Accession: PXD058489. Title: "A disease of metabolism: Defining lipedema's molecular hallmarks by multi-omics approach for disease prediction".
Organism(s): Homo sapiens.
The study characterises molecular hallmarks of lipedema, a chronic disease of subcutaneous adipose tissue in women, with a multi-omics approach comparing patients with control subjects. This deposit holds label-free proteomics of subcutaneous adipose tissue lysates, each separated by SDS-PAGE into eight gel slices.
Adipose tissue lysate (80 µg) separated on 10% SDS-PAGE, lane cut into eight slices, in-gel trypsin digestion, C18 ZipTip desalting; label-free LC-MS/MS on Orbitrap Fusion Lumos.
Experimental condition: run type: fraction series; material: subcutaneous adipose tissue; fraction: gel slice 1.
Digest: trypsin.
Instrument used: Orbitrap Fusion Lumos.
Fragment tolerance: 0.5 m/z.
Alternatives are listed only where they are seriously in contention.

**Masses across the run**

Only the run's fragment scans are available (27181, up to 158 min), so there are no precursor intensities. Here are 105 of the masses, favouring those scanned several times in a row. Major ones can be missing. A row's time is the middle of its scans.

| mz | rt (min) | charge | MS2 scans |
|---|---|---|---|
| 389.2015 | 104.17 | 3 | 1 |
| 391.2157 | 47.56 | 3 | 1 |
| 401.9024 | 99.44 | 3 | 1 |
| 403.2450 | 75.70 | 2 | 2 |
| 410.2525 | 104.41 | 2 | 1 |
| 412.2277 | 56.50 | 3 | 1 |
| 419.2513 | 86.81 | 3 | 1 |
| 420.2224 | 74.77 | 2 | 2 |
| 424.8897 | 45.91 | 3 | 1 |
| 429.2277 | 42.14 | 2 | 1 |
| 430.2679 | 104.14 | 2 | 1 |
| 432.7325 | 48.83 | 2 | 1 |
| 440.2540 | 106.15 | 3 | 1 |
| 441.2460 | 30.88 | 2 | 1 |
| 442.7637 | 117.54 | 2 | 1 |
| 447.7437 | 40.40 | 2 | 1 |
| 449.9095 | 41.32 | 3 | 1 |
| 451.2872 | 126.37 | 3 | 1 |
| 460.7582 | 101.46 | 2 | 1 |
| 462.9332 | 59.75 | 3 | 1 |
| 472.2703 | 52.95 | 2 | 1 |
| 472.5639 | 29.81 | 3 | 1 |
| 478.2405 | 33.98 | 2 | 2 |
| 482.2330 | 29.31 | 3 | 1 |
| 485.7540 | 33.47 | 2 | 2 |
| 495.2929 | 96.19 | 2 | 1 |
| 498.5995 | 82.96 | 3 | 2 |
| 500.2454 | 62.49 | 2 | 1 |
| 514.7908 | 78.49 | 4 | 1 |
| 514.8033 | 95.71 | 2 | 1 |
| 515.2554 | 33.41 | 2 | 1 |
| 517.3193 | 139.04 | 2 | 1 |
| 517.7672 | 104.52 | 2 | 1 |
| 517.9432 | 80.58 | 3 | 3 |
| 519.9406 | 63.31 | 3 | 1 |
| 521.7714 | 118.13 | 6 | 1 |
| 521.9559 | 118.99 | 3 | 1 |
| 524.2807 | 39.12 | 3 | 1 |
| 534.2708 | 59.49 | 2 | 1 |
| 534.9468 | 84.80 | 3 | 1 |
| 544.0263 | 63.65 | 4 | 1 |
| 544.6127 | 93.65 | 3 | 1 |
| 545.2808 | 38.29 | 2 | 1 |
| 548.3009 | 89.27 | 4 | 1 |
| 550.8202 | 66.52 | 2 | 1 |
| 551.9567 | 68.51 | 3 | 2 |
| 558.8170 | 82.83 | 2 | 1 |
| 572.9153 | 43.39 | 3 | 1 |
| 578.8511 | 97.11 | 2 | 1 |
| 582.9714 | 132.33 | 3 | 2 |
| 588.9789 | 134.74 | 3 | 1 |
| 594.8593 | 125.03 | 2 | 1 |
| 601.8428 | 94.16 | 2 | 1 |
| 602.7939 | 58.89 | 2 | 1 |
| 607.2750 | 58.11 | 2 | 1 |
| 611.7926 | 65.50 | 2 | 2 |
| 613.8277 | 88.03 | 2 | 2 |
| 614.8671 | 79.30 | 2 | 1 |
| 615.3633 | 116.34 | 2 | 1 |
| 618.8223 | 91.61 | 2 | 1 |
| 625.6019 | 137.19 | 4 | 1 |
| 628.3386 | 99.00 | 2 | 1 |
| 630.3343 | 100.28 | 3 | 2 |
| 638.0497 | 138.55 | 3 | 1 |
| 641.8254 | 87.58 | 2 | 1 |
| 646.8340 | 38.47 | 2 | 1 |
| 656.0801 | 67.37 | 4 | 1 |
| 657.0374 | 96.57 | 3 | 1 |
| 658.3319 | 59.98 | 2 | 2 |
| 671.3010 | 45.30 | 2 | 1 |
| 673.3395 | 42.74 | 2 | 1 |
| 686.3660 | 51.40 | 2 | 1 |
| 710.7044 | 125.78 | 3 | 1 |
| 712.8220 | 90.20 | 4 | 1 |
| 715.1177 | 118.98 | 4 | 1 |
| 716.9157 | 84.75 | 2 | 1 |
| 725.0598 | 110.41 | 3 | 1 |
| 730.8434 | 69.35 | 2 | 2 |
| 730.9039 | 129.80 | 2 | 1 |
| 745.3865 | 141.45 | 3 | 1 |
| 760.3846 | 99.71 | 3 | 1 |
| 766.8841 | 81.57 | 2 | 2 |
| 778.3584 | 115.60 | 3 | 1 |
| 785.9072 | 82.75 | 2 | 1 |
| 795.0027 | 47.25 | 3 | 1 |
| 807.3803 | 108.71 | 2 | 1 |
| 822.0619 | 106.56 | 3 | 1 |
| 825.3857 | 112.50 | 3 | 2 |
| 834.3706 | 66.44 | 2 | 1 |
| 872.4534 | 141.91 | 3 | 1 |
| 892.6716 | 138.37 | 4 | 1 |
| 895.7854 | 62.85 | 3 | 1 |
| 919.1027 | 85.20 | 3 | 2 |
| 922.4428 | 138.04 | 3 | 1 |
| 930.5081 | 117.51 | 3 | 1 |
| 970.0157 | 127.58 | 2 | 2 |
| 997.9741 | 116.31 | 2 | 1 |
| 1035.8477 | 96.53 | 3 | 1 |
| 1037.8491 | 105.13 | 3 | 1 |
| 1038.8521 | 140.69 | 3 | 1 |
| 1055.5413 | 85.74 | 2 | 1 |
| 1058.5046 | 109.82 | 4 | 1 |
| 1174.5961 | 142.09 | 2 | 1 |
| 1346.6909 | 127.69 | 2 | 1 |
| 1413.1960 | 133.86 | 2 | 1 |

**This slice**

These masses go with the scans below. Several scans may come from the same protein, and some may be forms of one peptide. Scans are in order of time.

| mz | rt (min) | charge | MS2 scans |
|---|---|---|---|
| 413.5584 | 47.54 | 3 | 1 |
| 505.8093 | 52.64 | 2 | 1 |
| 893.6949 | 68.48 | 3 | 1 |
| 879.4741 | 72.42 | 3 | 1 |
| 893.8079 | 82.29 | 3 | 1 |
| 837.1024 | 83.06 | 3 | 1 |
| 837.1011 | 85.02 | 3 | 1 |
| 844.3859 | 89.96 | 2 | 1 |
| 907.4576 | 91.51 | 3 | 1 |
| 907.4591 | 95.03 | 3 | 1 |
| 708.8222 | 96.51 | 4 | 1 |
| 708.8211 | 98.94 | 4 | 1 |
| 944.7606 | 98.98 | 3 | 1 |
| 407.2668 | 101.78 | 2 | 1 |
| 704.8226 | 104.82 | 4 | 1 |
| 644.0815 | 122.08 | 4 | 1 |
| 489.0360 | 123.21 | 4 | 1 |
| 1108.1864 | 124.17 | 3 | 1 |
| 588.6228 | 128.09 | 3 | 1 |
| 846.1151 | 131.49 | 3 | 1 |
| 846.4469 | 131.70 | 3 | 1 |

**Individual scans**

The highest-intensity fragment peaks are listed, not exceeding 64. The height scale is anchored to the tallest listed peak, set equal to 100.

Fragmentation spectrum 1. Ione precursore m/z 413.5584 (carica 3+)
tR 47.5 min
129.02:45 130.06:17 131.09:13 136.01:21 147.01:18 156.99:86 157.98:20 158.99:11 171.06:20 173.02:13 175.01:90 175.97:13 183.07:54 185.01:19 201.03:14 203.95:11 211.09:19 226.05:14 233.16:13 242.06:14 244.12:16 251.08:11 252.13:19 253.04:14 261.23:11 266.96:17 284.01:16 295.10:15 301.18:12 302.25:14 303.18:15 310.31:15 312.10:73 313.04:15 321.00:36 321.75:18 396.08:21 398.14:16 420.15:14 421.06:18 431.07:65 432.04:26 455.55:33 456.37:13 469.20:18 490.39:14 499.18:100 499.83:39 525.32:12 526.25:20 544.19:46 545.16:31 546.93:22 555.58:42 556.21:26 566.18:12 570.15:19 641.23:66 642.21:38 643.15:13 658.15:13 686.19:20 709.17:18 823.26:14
Ions assigned: y1 (175.01), y2 (303.18), y6 (641.23), y6++ (321.00), y8++ (421.06), y9++ (499.18), b2 (185.01), b3 (242.06), b4 (398.14), b5 (469.20), b9++ (420.15), y5-H2O (566.18), a2 or y1-H2O (156.99)
Proposed peptide: LAGRAEGSPPQR [favoured]

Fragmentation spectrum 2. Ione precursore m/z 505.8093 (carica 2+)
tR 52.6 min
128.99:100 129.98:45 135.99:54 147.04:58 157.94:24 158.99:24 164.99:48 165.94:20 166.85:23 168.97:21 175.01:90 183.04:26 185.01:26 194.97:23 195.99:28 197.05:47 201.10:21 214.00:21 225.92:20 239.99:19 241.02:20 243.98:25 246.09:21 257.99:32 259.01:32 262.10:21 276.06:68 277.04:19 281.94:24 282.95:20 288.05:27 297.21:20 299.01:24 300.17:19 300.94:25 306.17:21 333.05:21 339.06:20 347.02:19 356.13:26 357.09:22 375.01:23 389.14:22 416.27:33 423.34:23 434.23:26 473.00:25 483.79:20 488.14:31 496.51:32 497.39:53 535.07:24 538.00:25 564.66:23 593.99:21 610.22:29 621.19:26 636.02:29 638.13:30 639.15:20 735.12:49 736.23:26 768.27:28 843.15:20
Ions assigned: y1 (175.01), y2 (276.06), b6 (638.13), b7 (735.12), y1-NH3 (157.94), b6-NH3 (621.19), a1 (128.99), prec-H2O++ (496.51), b7 isotope (736.23)
Proposed peptide: RALSPLPTR [probable]

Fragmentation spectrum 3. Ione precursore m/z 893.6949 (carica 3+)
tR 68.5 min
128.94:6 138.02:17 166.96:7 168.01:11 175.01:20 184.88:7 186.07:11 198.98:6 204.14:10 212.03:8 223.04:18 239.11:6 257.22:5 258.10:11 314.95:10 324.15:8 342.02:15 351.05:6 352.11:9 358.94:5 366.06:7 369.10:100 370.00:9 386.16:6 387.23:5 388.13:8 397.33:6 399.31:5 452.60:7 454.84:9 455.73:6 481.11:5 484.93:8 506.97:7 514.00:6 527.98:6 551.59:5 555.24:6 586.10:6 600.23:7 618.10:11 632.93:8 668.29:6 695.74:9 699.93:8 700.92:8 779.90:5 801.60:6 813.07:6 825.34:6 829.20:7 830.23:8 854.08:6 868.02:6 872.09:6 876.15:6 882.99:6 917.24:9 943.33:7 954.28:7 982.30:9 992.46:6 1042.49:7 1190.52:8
Ions assigned: y1 (175.01), y3 (369.10), y9 (943.33), b2 (128.94), b3 (258.10), b4 (386.16), b5 (514.00), y3-NH3 (352.11), b8-H2O (825.34), y3 isotope (370.00)
Proposed peptide: AGEQQLSEPEDM[+15.9949]EM[+15.9949]EAGDTDDPPR [probable]

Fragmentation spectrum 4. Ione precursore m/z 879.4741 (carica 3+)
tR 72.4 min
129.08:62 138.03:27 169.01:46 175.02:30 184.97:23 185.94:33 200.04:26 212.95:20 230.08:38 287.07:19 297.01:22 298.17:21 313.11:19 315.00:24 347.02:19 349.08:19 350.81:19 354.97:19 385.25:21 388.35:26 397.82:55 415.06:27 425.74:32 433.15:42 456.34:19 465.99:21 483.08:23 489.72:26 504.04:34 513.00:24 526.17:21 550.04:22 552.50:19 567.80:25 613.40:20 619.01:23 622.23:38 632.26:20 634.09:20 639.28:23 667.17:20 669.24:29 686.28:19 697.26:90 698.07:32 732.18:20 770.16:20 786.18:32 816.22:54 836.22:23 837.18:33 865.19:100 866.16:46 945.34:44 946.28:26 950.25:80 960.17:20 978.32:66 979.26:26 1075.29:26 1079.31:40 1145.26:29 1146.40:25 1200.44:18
Ions assigned: y2++ (138.03), y4 (433.15), y5 (504.04), y6 (619.01), y7 (732.18), y10 (945.34), y12 (1145.26), b2 (184.97), b7++ (349.08), b8++ (397.82), b9 (865.19), b10 (978.32), b10++ (489.72), b11 (1079.31), y4-H2O (415.06), b7 or b14++ (697.26), b9 isotope (866.16), y10 isotope (946.28), b10 isotope (979.26), y12 isotope (1146.40)
Proposed peptide: SPRPTSAPAITQGQVAEGGVLDASAKK [secure]

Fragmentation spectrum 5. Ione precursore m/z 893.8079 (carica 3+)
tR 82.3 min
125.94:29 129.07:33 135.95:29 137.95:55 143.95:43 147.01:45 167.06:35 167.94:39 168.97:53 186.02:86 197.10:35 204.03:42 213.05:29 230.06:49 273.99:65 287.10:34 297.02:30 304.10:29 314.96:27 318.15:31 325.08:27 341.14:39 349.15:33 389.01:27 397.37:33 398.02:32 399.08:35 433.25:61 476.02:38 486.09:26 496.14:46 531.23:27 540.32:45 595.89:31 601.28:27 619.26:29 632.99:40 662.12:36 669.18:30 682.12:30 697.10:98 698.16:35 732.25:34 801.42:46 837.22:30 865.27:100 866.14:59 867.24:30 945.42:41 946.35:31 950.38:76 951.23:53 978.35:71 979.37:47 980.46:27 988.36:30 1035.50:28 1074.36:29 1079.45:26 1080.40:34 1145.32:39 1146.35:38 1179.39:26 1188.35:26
Relative to scan 4, this peptide measures about 43.00 Da heavier. Shared peaks include that scan's b7++, b9, b10 and b11. Shifted by that mass: that scan's y4 to 476.02, y6 to 662.12, y10 to 988.36, y12 to 1188.35.
Ions assigned: y1 (147.01), y2 (318.15), y3 (389.01), y4 (476.02), y6 (662.12), y10 (988.36), y12 (1188.35), b3 (341.14), b7++ (349.15), b9 (865.27), b9++ (433.25), b10 (978.35), b11 (1079.45), b11++ (540.32), b13++ (632.99), b11-H2O++ (531.23), a12 (1179.39), b7 or b14++ (697.10), b9 isotope (866.14), b10 isotope (979.37)
Proposed peptide: SPRPTSAPAITQGQVAEGGVLDASAK[+43.0058]K [favoured]

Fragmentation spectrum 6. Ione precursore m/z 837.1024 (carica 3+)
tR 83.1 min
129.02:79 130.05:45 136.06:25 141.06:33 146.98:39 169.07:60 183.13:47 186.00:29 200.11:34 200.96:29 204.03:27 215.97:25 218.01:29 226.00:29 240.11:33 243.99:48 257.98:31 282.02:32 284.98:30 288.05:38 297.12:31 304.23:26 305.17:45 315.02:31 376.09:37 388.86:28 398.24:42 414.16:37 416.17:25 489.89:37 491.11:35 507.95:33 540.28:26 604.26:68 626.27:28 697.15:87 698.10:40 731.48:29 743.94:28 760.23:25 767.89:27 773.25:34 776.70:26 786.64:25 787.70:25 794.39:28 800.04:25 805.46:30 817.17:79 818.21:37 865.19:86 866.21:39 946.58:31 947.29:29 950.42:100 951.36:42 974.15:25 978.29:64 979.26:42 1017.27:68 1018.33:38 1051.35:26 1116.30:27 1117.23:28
Ions assigned: y1 (146.98), y2 (218.01), y3 (305.17), y4 (376.09), y6 (604.26), y8 (760.23), y9 (817.17), y11 (1017.27), y12 (1116.30), b6 (626.27), b8 (794.39), b9 (865.19), b10 (978.29), b10++ (489.89), b11++ (540.28), a11 (1051.35), b7 or b14++ (697.15), y9 isotope (818.21), b9 isotope (866.21), b10 isotope (979.26), y11 isotope (1018.33)
Proposed peptide: SPRPTSAPAITQGQ[+0.9840]VAEGGVLDASAK [uncertain] / SPRPTSAPAITQ[+0.9840]GQVAEGGVLDASAK [outside chance]

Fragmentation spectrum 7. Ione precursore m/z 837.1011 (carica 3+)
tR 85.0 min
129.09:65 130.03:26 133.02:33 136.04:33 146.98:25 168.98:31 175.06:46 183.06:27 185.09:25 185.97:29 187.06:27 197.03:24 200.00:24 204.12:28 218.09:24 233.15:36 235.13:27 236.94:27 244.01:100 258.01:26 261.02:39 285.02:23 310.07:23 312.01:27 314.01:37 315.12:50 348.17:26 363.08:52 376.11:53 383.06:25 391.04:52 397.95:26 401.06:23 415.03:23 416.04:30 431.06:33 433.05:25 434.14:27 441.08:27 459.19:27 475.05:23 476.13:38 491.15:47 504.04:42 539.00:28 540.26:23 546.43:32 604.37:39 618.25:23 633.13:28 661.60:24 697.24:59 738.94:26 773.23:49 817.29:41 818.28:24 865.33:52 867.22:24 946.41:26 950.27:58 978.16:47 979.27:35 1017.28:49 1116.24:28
Ions assigned: y1 (146.98), y2 (218.09), y4 (376.11), y5 (491.15), y9 (817.29), y10 (946.41), y11 (1017.28), b2 (185.09), b6++ (314.01), b9 (865.33), b9++ (433.05), b11++ (540.26), b13++ (633.13), y2-H2O (200.00), b7 or b14++ (697.24), y9 isotope (818.28)
Proposed peptide: SPRPTSAPAITQ[+0.9840]GQVAEGGVLDASAK [uncertain] / SPRPTSAPAITQGQ[+0.9840]VAEGGVLDASAK [uncertain]

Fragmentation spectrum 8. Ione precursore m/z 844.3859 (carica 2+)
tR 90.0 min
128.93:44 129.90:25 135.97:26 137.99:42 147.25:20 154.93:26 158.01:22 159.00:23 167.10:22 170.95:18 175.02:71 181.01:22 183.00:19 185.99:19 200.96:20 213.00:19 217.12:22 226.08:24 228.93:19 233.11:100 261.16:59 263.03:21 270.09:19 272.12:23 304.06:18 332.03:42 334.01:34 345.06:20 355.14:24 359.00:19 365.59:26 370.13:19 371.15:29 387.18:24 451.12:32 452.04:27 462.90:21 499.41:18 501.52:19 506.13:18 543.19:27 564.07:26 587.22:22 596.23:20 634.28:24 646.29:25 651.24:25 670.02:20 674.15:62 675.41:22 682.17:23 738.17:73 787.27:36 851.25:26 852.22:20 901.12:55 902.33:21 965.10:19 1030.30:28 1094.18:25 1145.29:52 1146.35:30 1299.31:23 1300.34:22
Ions assigned: y1 (175.02), y3 (451.12), y4 (564.07), y5 (651.24), y6 (738.17), y7 (851.25), y9 (1094.18), b2 (261.16), b3 (332.03), y1-NH3 (158.01), a2 (233.11), y2 or a3 (304.06)
Proposed peptide: IFAM[+15.9949]DENLSSIM[+15.9949]ER [secure]

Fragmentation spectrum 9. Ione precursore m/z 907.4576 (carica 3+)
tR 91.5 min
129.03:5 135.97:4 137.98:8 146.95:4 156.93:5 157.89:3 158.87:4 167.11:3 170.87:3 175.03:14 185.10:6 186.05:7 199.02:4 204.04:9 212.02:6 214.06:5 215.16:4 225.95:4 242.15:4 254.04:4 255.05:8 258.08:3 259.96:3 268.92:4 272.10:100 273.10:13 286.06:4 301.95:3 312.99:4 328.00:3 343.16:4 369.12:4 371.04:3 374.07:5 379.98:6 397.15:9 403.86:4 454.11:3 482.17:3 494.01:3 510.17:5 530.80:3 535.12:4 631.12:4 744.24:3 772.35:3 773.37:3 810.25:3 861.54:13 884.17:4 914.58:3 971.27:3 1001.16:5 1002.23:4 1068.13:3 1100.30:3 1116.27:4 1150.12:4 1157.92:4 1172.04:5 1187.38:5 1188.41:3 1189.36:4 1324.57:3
Ions assigned: y1 (175.03), y3 (374.07), y5 (631.12), y6 (744.24), y11 (1187.38), y12 (1324.57), y16++ (861.54), y20++ (1068.13), b2 (158.87), b3 (259.96), y1-H2O (156.93), y11 isotope (1188.41)
Proposed peptide: TGTTQPN[+0.9840]GQIPQATHSVSAVLQEAQR [probable] / TGTTQPNGQ[+0.9840]IPQATHSVSAVLQEAQR [outside chance]

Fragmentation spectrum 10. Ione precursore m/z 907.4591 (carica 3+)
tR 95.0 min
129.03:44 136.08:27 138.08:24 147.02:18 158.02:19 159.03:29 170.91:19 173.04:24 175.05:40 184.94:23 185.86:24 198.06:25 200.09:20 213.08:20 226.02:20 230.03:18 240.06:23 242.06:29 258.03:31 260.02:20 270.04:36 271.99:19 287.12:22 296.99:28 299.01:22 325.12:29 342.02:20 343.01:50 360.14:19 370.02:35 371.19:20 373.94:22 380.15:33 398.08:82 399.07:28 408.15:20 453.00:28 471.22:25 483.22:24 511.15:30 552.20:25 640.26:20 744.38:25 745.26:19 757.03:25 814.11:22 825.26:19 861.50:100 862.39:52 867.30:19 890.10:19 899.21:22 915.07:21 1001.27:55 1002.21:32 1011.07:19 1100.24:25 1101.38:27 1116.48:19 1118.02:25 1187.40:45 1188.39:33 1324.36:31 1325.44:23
Ions assigned: y1 (175.05), y3 (373.94), y6 (744.38), y9 (1001.27), y11 (1187.40), y12 (1324.36), y16++ (861.50), y21++ (1116.48), b2 (159.03), b3 (260.02), y7-H2O (825.26), b4-H2O (343.01), y10 or b22-H2O++ (1100.24), y9 isotope (1002.21), y11 isotope (1188.39), y12 isotope (1325.44)
Proposed peptide: TGTTQPN[+0.9840]GQIPQATHSVSAVLQEAQR [uncertain] / TGTTQPNGQ[+0.9840]IPQATHSVSAVLQEAQR [outside chance] / TGTTQPNGQIPQ[+0.9840]ATHSVSAVLQEAQR [outside chance] / TGTTQPNGQIPQATHSVSAVLQ[+0.9840]EAQR [outside chance]

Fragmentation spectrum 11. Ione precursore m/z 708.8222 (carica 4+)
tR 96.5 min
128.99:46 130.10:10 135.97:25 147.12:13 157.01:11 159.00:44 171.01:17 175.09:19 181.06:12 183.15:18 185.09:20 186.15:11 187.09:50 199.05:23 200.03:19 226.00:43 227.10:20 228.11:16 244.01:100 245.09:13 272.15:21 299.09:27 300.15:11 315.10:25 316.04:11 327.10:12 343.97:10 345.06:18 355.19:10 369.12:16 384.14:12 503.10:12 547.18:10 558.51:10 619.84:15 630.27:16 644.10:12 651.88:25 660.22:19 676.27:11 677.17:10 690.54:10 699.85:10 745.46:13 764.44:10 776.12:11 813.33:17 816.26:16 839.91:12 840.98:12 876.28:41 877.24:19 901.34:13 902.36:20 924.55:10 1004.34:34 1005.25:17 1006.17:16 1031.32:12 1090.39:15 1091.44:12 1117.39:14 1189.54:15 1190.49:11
Ions assigned: y1 (147.12), y4 (503.10), b2 (187.09), b4 (315.10), b7 (676.27), y1-H2O (128.99), y3-NH3 (355.19), a2 (159.00), b3-H2O or y2-H2O (226.00), y2 or b3 (244.01), imm Y (135.97)
Proposed peptide: DAGAPTYM[+15.9949]YEFQYRPSFSSDMKPK [probable] / DAGAPTYMYEFQYRPSFSSDM[+15.9949]KPK [outside chance]

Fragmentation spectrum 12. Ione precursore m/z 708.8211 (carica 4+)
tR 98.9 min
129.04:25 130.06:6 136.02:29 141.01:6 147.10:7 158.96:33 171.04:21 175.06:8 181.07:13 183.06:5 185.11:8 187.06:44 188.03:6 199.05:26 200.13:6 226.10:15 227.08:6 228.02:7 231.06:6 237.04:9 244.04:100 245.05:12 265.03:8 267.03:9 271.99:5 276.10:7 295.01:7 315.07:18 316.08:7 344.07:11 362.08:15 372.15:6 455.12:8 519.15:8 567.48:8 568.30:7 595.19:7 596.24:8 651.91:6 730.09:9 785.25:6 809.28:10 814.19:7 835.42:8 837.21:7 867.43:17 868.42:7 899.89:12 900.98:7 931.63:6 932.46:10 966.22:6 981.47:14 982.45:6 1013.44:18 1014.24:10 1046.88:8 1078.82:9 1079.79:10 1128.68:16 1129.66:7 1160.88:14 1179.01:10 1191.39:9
The same precursor as scan 11, but 2 min later. A modification may sit on another residue here, which would move the fragments between the two sites. Recurring here: scan 11's b2, b4 and y1.
Ions assigned: y1 (147.10), y3 (372.15), y4 (519.15), y12++ (730.09), y14++ (867.43), y17++ (1078.82), y18++ (1160.88), b2 (187.06), b4 (315.07), y1-H2O (129.04), a2 (158.96), y2-H2O or b3-H2O (226.10), y2 or b3 (244.04), y16++ or b17++ (1013.44), imm Y (136.02)
Proposed peptide: DAGAPTYMYEFQYRPSFSSDM[+15.9949]KPK [secure]

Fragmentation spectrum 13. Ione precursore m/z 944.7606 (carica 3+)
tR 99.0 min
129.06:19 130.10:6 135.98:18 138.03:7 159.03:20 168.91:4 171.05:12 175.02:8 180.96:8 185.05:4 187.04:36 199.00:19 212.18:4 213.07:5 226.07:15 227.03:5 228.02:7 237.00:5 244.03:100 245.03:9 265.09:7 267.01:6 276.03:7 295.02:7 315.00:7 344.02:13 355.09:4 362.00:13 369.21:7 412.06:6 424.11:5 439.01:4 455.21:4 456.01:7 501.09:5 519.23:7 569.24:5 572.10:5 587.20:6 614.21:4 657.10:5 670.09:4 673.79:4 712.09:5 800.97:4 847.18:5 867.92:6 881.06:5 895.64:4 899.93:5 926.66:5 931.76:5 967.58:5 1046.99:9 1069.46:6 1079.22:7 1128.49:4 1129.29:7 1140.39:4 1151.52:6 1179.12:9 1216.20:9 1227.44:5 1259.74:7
The same neutral mass as scan 12, at another charge and at about the same time. The peaks in common include that scan's b2, b4 and y4.
Ions assigned: y4 (519.23), y20++ (1259.74), b2 (187.04), b4 (315.00), b5 (412.06), y1-H2O (129.06), a2 (159.03), b3-H2O or y2-H2O (226.07), b3 or y2 (244.03), imm Y (135.98)
Proposed peptide: DAGAPTYMYEFQYRPSFSSDM[+15.9949]KPK [probable]

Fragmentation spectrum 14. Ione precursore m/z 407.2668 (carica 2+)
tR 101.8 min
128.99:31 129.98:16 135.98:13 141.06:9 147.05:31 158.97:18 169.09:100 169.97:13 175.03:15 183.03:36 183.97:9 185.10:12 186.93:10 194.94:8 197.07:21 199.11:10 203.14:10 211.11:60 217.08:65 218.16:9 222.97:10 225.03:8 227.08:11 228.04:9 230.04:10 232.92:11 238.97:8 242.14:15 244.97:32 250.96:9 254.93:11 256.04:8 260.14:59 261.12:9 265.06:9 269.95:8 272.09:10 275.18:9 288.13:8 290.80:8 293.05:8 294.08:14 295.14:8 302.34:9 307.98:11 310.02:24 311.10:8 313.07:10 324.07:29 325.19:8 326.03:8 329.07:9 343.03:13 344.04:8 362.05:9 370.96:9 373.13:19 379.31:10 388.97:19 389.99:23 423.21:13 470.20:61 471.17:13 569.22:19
Ions assigned: y1 (147.05), y2 (260.14), y3 (373.13), y4 (470.20), y5 (569.22), b2 (244.97), y1-H2O (128.99), b2-H2O (227.08), b4-H2O (423.21), a2 (217.08), y4 isotope (471.17)
Proposed peptide: LMVPLLK [favoured]

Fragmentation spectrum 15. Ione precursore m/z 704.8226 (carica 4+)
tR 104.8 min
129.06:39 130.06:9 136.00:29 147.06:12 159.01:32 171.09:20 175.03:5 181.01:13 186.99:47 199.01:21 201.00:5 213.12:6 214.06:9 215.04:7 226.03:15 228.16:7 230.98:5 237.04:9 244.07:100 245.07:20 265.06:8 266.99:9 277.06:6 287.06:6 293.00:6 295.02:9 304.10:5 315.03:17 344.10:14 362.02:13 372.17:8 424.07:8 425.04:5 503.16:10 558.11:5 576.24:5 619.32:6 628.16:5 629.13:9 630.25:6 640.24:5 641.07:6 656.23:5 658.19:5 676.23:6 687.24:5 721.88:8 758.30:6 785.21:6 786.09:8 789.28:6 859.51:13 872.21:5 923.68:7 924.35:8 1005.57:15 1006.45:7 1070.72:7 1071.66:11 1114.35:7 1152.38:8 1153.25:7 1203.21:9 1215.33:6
Against scan 12, this peptide measures about 15.99 Da lighter. Shared peaks include that scan's b2, b4, y1 and y3. Shifted by that mass, divided by the ion's charge: that scan's y4 to 503.16, y12++ to 721.88, y14++ to 859.51, y18++ to 1152.38.
Ions assigned: y1 (147.06), y2 (244.07), y3 (372.17), y4 (503.16), y11++ (640.24), y12++ (721.88), y13++ (786.09), y14++ (859.51), y15++ (924.35), y16++ (1005.57), y18++ (1152.38), y19++ (1203.21), b2 (186.99), b4 (315.03), b7 (676.23), y1-H2O (129.06), y6-H2O (687.24), b7-H2O (658.19), b8-H2O (789.28), a2 (159.01), a4 (287.06), b3-H2O or y2-H2O (226.03), imm Y (136.00)
Proposed peptide: DAGAPTYMYEFQYRPSFSSDMKPK [secure]

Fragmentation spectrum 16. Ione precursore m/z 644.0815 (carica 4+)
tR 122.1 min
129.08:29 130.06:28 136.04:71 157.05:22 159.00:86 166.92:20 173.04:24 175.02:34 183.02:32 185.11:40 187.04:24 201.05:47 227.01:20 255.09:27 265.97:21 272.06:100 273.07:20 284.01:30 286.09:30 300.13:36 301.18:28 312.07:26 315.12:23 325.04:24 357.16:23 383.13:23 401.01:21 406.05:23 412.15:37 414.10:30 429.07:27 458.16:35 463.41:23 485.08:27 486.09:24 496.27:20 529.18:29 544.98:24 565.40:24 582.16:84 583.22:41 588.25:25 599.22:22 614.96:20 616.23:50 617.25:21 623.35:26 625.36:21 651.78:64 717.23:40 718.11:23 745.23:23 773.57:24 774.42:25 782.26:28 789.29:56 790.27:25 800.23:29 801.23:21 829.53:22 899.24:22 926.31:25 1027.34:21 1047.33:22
Ions assigned: y1 (175.02), y2 (272.06), y3++ (201.05), y4 (458.16), y5 (529.18), y7 (789.29), y8 (926.31), y11++ (623.35), y12++ (651.78), y13++ (717.23), b3 (406.05), b5 (616.23), b6++ (357.16), y1-H2O (157.05), y2-NH3 (255.09), y3-H2O (383.13), b5-NH3 (599.22), a5 (588.25), y3 or b7++ (401.01), imm Y (136.04), b5 isotope (617.25), y7 isotope (790.27)
Proposed peptide: KYNPIPSVQLMGN[+0.9840]GFHFLAGEPR [probable]

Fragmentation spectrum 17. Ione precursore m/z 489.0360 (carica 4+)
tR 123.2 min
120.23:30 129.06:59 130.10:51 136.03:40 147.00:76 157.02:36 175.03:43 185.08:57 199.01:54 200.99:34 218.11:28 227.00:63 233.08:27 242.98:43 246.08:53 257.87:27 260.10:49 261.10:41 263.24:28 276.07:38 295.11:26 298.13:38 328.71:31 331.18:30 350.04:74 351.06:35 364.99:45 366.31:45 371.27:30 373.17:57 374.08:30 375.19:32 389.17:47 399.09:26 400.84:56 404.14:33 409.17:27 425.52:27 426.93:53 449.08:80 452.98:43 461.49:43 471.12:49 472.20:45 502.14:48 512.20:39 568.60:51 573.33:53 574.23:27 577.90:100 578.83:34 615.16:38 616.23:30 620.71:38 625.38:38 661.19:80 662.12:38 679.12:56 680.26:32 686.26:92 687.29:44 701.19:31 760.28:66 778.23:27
Ions assigned: y1 (147.00), y2 (260.10), y3 (373.17), y5 (615.16), y6 (686.26), b11++ (577.90), b2++ or y1-H2O (129.06), y6 isotope (687.29)
Proposed peptide: KKDGALHM[+15.9949]IGSLAEILLK [secure]

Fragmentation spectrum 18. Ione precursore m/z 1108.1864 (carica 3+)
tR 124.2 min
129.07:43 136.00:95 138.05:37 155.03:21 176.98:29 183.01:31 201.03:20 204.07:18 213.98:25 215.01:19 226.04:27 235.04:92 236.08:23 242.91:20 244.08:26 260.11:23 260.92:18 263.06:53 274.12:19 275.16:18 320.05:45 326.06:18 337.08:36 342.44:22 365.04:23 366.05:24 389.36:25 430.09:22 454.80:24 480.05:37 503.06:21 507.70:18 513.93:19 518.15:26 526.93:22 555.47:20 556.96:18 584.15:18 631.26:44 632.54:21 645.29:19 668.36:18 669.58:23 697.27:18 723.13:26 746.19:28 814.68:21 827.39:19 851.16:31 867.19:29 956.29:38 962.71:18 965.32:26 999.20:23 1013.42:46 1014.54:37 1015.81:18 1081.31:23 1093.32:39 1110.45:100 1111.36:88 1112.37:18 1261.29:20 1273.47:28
Ions assigned: y2 (260.11), y6 (631.26), y7 (746.19), y9 (956.29), y10 (1013.42), y11 (1110.45), y12 (1273.47), b2 (263.06), b3 (320.05), b10 (1261.29), b9-NH3 (1081.31), a2 (235.04), y4 or y8++ (430.09), imm Y (136.00), y10 isotope (1014.54), y11 isotope (1111.36)
Proposed peptide: YVGFDSWDKYQM[+15.9949]GDQNVYPGPIDNSGLLK [probable]

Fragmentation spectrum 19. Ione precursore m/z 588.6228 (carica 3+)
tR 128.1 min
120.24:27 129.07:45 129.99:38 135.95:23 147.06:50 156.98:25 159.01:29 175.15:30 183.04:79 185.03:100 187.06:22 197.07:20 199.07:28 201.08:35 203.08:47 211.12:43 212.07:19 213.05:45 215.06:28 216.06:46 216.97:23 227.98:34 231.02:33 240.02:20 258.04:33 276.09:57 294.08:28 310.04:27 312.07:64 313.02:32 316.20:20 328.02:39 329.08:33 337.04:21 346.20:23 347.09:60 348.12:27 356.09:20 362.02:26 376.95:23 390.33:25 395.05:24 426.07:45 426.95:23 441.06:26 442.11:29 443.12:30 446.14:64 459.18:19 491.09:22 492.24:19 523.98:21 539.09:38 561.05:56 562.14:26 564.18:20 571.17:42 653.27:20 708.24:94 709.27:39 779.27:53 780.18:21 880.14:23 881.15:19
Ions assigned: y1 (147.06), y2 (276.09), y3 (347.09), y4 (446.14), y5 (561.05), y6 (708.24), y7 (779.27), y7++ (390.33), b2 (231.02), b3 (328.02), b4 (441.06), b8++ (442.11), b3-H2O (310.04), y5 isotope (562.14), y6 isotope (709.27), y7 isotope (780.18)
Proposed peptide: DDPLTNLNTAFDVAEK at M+1 [probable] / VKFM[+15.9949]TMQKMYSPEK [outside chance]

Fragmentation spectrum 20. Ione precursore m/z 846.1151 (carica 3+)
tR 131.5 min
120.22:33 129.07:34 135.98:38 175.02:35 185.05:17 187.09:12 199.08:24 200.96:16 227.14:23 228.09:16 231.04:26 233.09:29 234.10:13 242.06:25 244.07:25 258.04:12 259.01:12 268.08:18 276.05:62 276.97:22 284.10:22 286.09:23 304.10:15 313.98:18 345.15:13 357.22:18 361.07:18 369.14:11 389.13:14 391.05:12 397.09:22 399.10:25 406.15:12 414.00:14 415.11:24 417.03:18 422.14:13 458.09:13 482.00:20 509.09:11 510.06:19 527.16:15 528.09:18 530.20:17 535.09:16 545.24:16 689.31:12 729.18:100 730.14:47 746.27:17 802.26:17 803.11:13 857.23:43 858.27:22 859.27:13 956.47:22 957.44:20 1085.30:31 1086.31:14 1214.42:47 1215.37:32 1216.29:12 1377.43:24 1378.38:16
Ions assigned: y1 (175.02), y2 (304.10), y6 (729.18), y7 (857.23), y8 (956.47), y9 (1085.30), y10 (1214.42), y11 (1377.43), y11++ (689.31), y12++ (746.27), b2 (129.07), b3 (276.05), b4 (389.13), a4 (361.07), y13++ or b8-H2O (802.26), imm F (120.22), imm Y (135.98), y6 isotope (730.14), y7 isotope (858.27), y9 isotope (1086.31), y10 isotope (1215.37), y11 isotope (1378.38)
Proposed peptide: AGFIQDTSLILYEEVKPNLTER [secure]

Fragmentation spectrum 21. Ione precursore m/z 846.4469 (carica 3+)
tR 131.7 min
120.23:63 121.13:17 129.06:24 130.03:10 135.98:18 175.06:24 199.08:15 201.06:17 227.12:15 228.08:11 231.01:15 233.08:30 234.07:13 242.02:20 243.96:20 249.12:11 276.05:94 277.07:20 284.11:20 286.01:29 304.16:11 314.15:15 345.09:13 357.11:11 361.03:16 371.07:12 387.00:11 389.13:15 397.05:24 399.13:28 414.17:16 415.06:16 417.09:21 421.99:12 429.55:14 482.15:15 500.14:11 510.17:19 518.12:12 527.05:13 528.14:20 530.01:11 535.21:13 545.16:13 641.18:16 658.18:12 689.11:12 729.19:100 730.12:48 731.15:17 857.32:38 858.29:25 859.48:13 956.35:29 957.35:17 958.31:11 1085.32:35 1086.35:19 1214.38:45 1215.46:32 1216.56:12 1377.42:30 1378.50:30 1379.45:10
Ions assigned: y1 (175.06), y2 (304.16), y4 (518.12), y6 (729.19), y7 (857.32), y8 (956.35), y9 (1085.32), y10 (1214.38), y11 (1377.42), y11++ (689.11), b2 (129.06), b3 (276.05), b4 (389.13), y2-H2O (286.01), y3-H2O (387.00), b4-H2O (371.07), a4 (361.03), y4-H2O or b5-NH3 (500.14), imm F (120.23), imm Y (135.98), y6 isotope (730.12), y7 isotope (858.29), y8 isotope (957.35), y9 isotope (1086.35), y10 isotope (1215.46), y11 isotope (1378.50)
Proposed peptide: AGFIQDTSLILYEEVKPNLTER at M+1 [uncertain] / AGFIQDTSLILYEEVKPN[+0.9840]LTER [outside chance]

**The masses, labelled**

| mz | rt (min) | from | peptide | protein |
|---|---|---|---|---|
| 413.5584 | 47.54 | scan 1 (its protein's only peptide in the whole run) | LAGRAEGSPPQR (uncertain) | ZNF469, if the peptide is right (rests on one peptide) |
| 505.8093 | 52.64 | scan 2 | RALSPLPTR | PHLDB1 |
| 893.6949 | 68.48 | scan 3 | AGEQQLSEPEDM[+15.9949]EM[+15.9949]EAGDTDDPPR | USP7 |
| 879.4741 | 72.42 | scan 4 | SPRPTSAPAITQGQVAEGGVLDASAKK | EPB41 |
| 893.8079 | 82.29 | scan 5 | SPRPTSAPAITQGQVAEGGVLDASAK[+43.0058]K (uncertain) | EPB41, if the peptide is right |
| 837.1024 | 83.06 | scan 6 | SPRPTSAPAITQGQ[+0.9840]VAEGGVLDASAK (only a guess) | EPB41, if the peptide is right |
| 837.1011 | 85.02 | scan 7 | SPRPTSAPAITQ[+0.9840]GQVAEGGVLDASAK (site uncertain) | EPB41 |
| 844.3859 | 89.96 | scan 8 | IFAM[+15.9949]DENLSSIM[+15.9949]ER | USP15 |
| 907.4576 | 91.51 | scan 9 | TGTTQPN[+0.9840]GQIPQATHSVSAVLQEAQR (site uncertain) | APBB1IP |
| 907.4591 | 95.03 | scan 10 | TGTTQPN[+0.9840]GQIPQATHSVSAVLQEAQR (site uncertain) | APBB1IP |
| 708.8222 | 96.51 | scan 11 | DAGAPTYM[+15.9949]YEFQYRPSFSSDMKPK (site uncertain) | CES1 |
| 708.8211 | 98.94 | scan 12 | DAGAPTYMYEFQYRPSFSSDM[+15.9949]KPK | CES1 |
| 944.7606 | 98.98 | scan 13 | DAGAPTYMYEFQYRPSFSSDM[+15.9949]KPK | CES1 |
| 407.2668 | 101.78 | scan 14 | LMVPLLK (uncertain) | IPO5 (or a close relative), if the peptide is right |
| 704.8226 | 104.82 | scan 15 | DAGAPTYMYEFQYRPSFSSDMKPK | CES1 |
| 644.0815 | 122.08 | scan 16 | KYNPIPSVQLMGN[+0.9840]GFHFLAGEPR | C6 |
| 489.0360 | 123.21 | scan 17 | KKDGALHM[+15.9949]IGSLAEILLK | IPO7 |
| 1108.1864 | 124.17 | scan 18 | YVGFDSWDKYQM[+15.9949]GDQNVYPGPIDNSGLLK | USP15 |
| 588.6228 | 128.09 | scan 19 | DDPLTNLNTAFDVAEK at M+1 | ACTN1 |
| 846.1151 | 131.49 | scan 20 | AGFIQDTSLILYEEVKPNLTER | USP7 |
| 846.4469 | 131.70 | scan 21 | AGFIQDTSLILYEEVKPNLTER at M+1 (uncertain) | USP7, if the peptide is right |

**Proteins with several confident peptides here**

- Scans 3 and 20: 2 peptides of Ubiquitin carboxyl-terminal hydrolase 7 (USP7, Q93009). These scans cover residues 12-35 and 724-745 of its 1102 residues. Scan 21 may belong here too.
- Scans 4 and 7: 2 peptides of Protein 4.1 (EPB41, P11171). These scans cover residues 555-581 of its 864 residues. Scans 5 and 6 may belong here too.
- Scans 8 and 18: 2 peptides of Ubiquitin carboxyl-terminal hydrolase 15 (USP15, Q9Y4E8). These scans cover residues 44-72 and 533-546 of its 981 residues.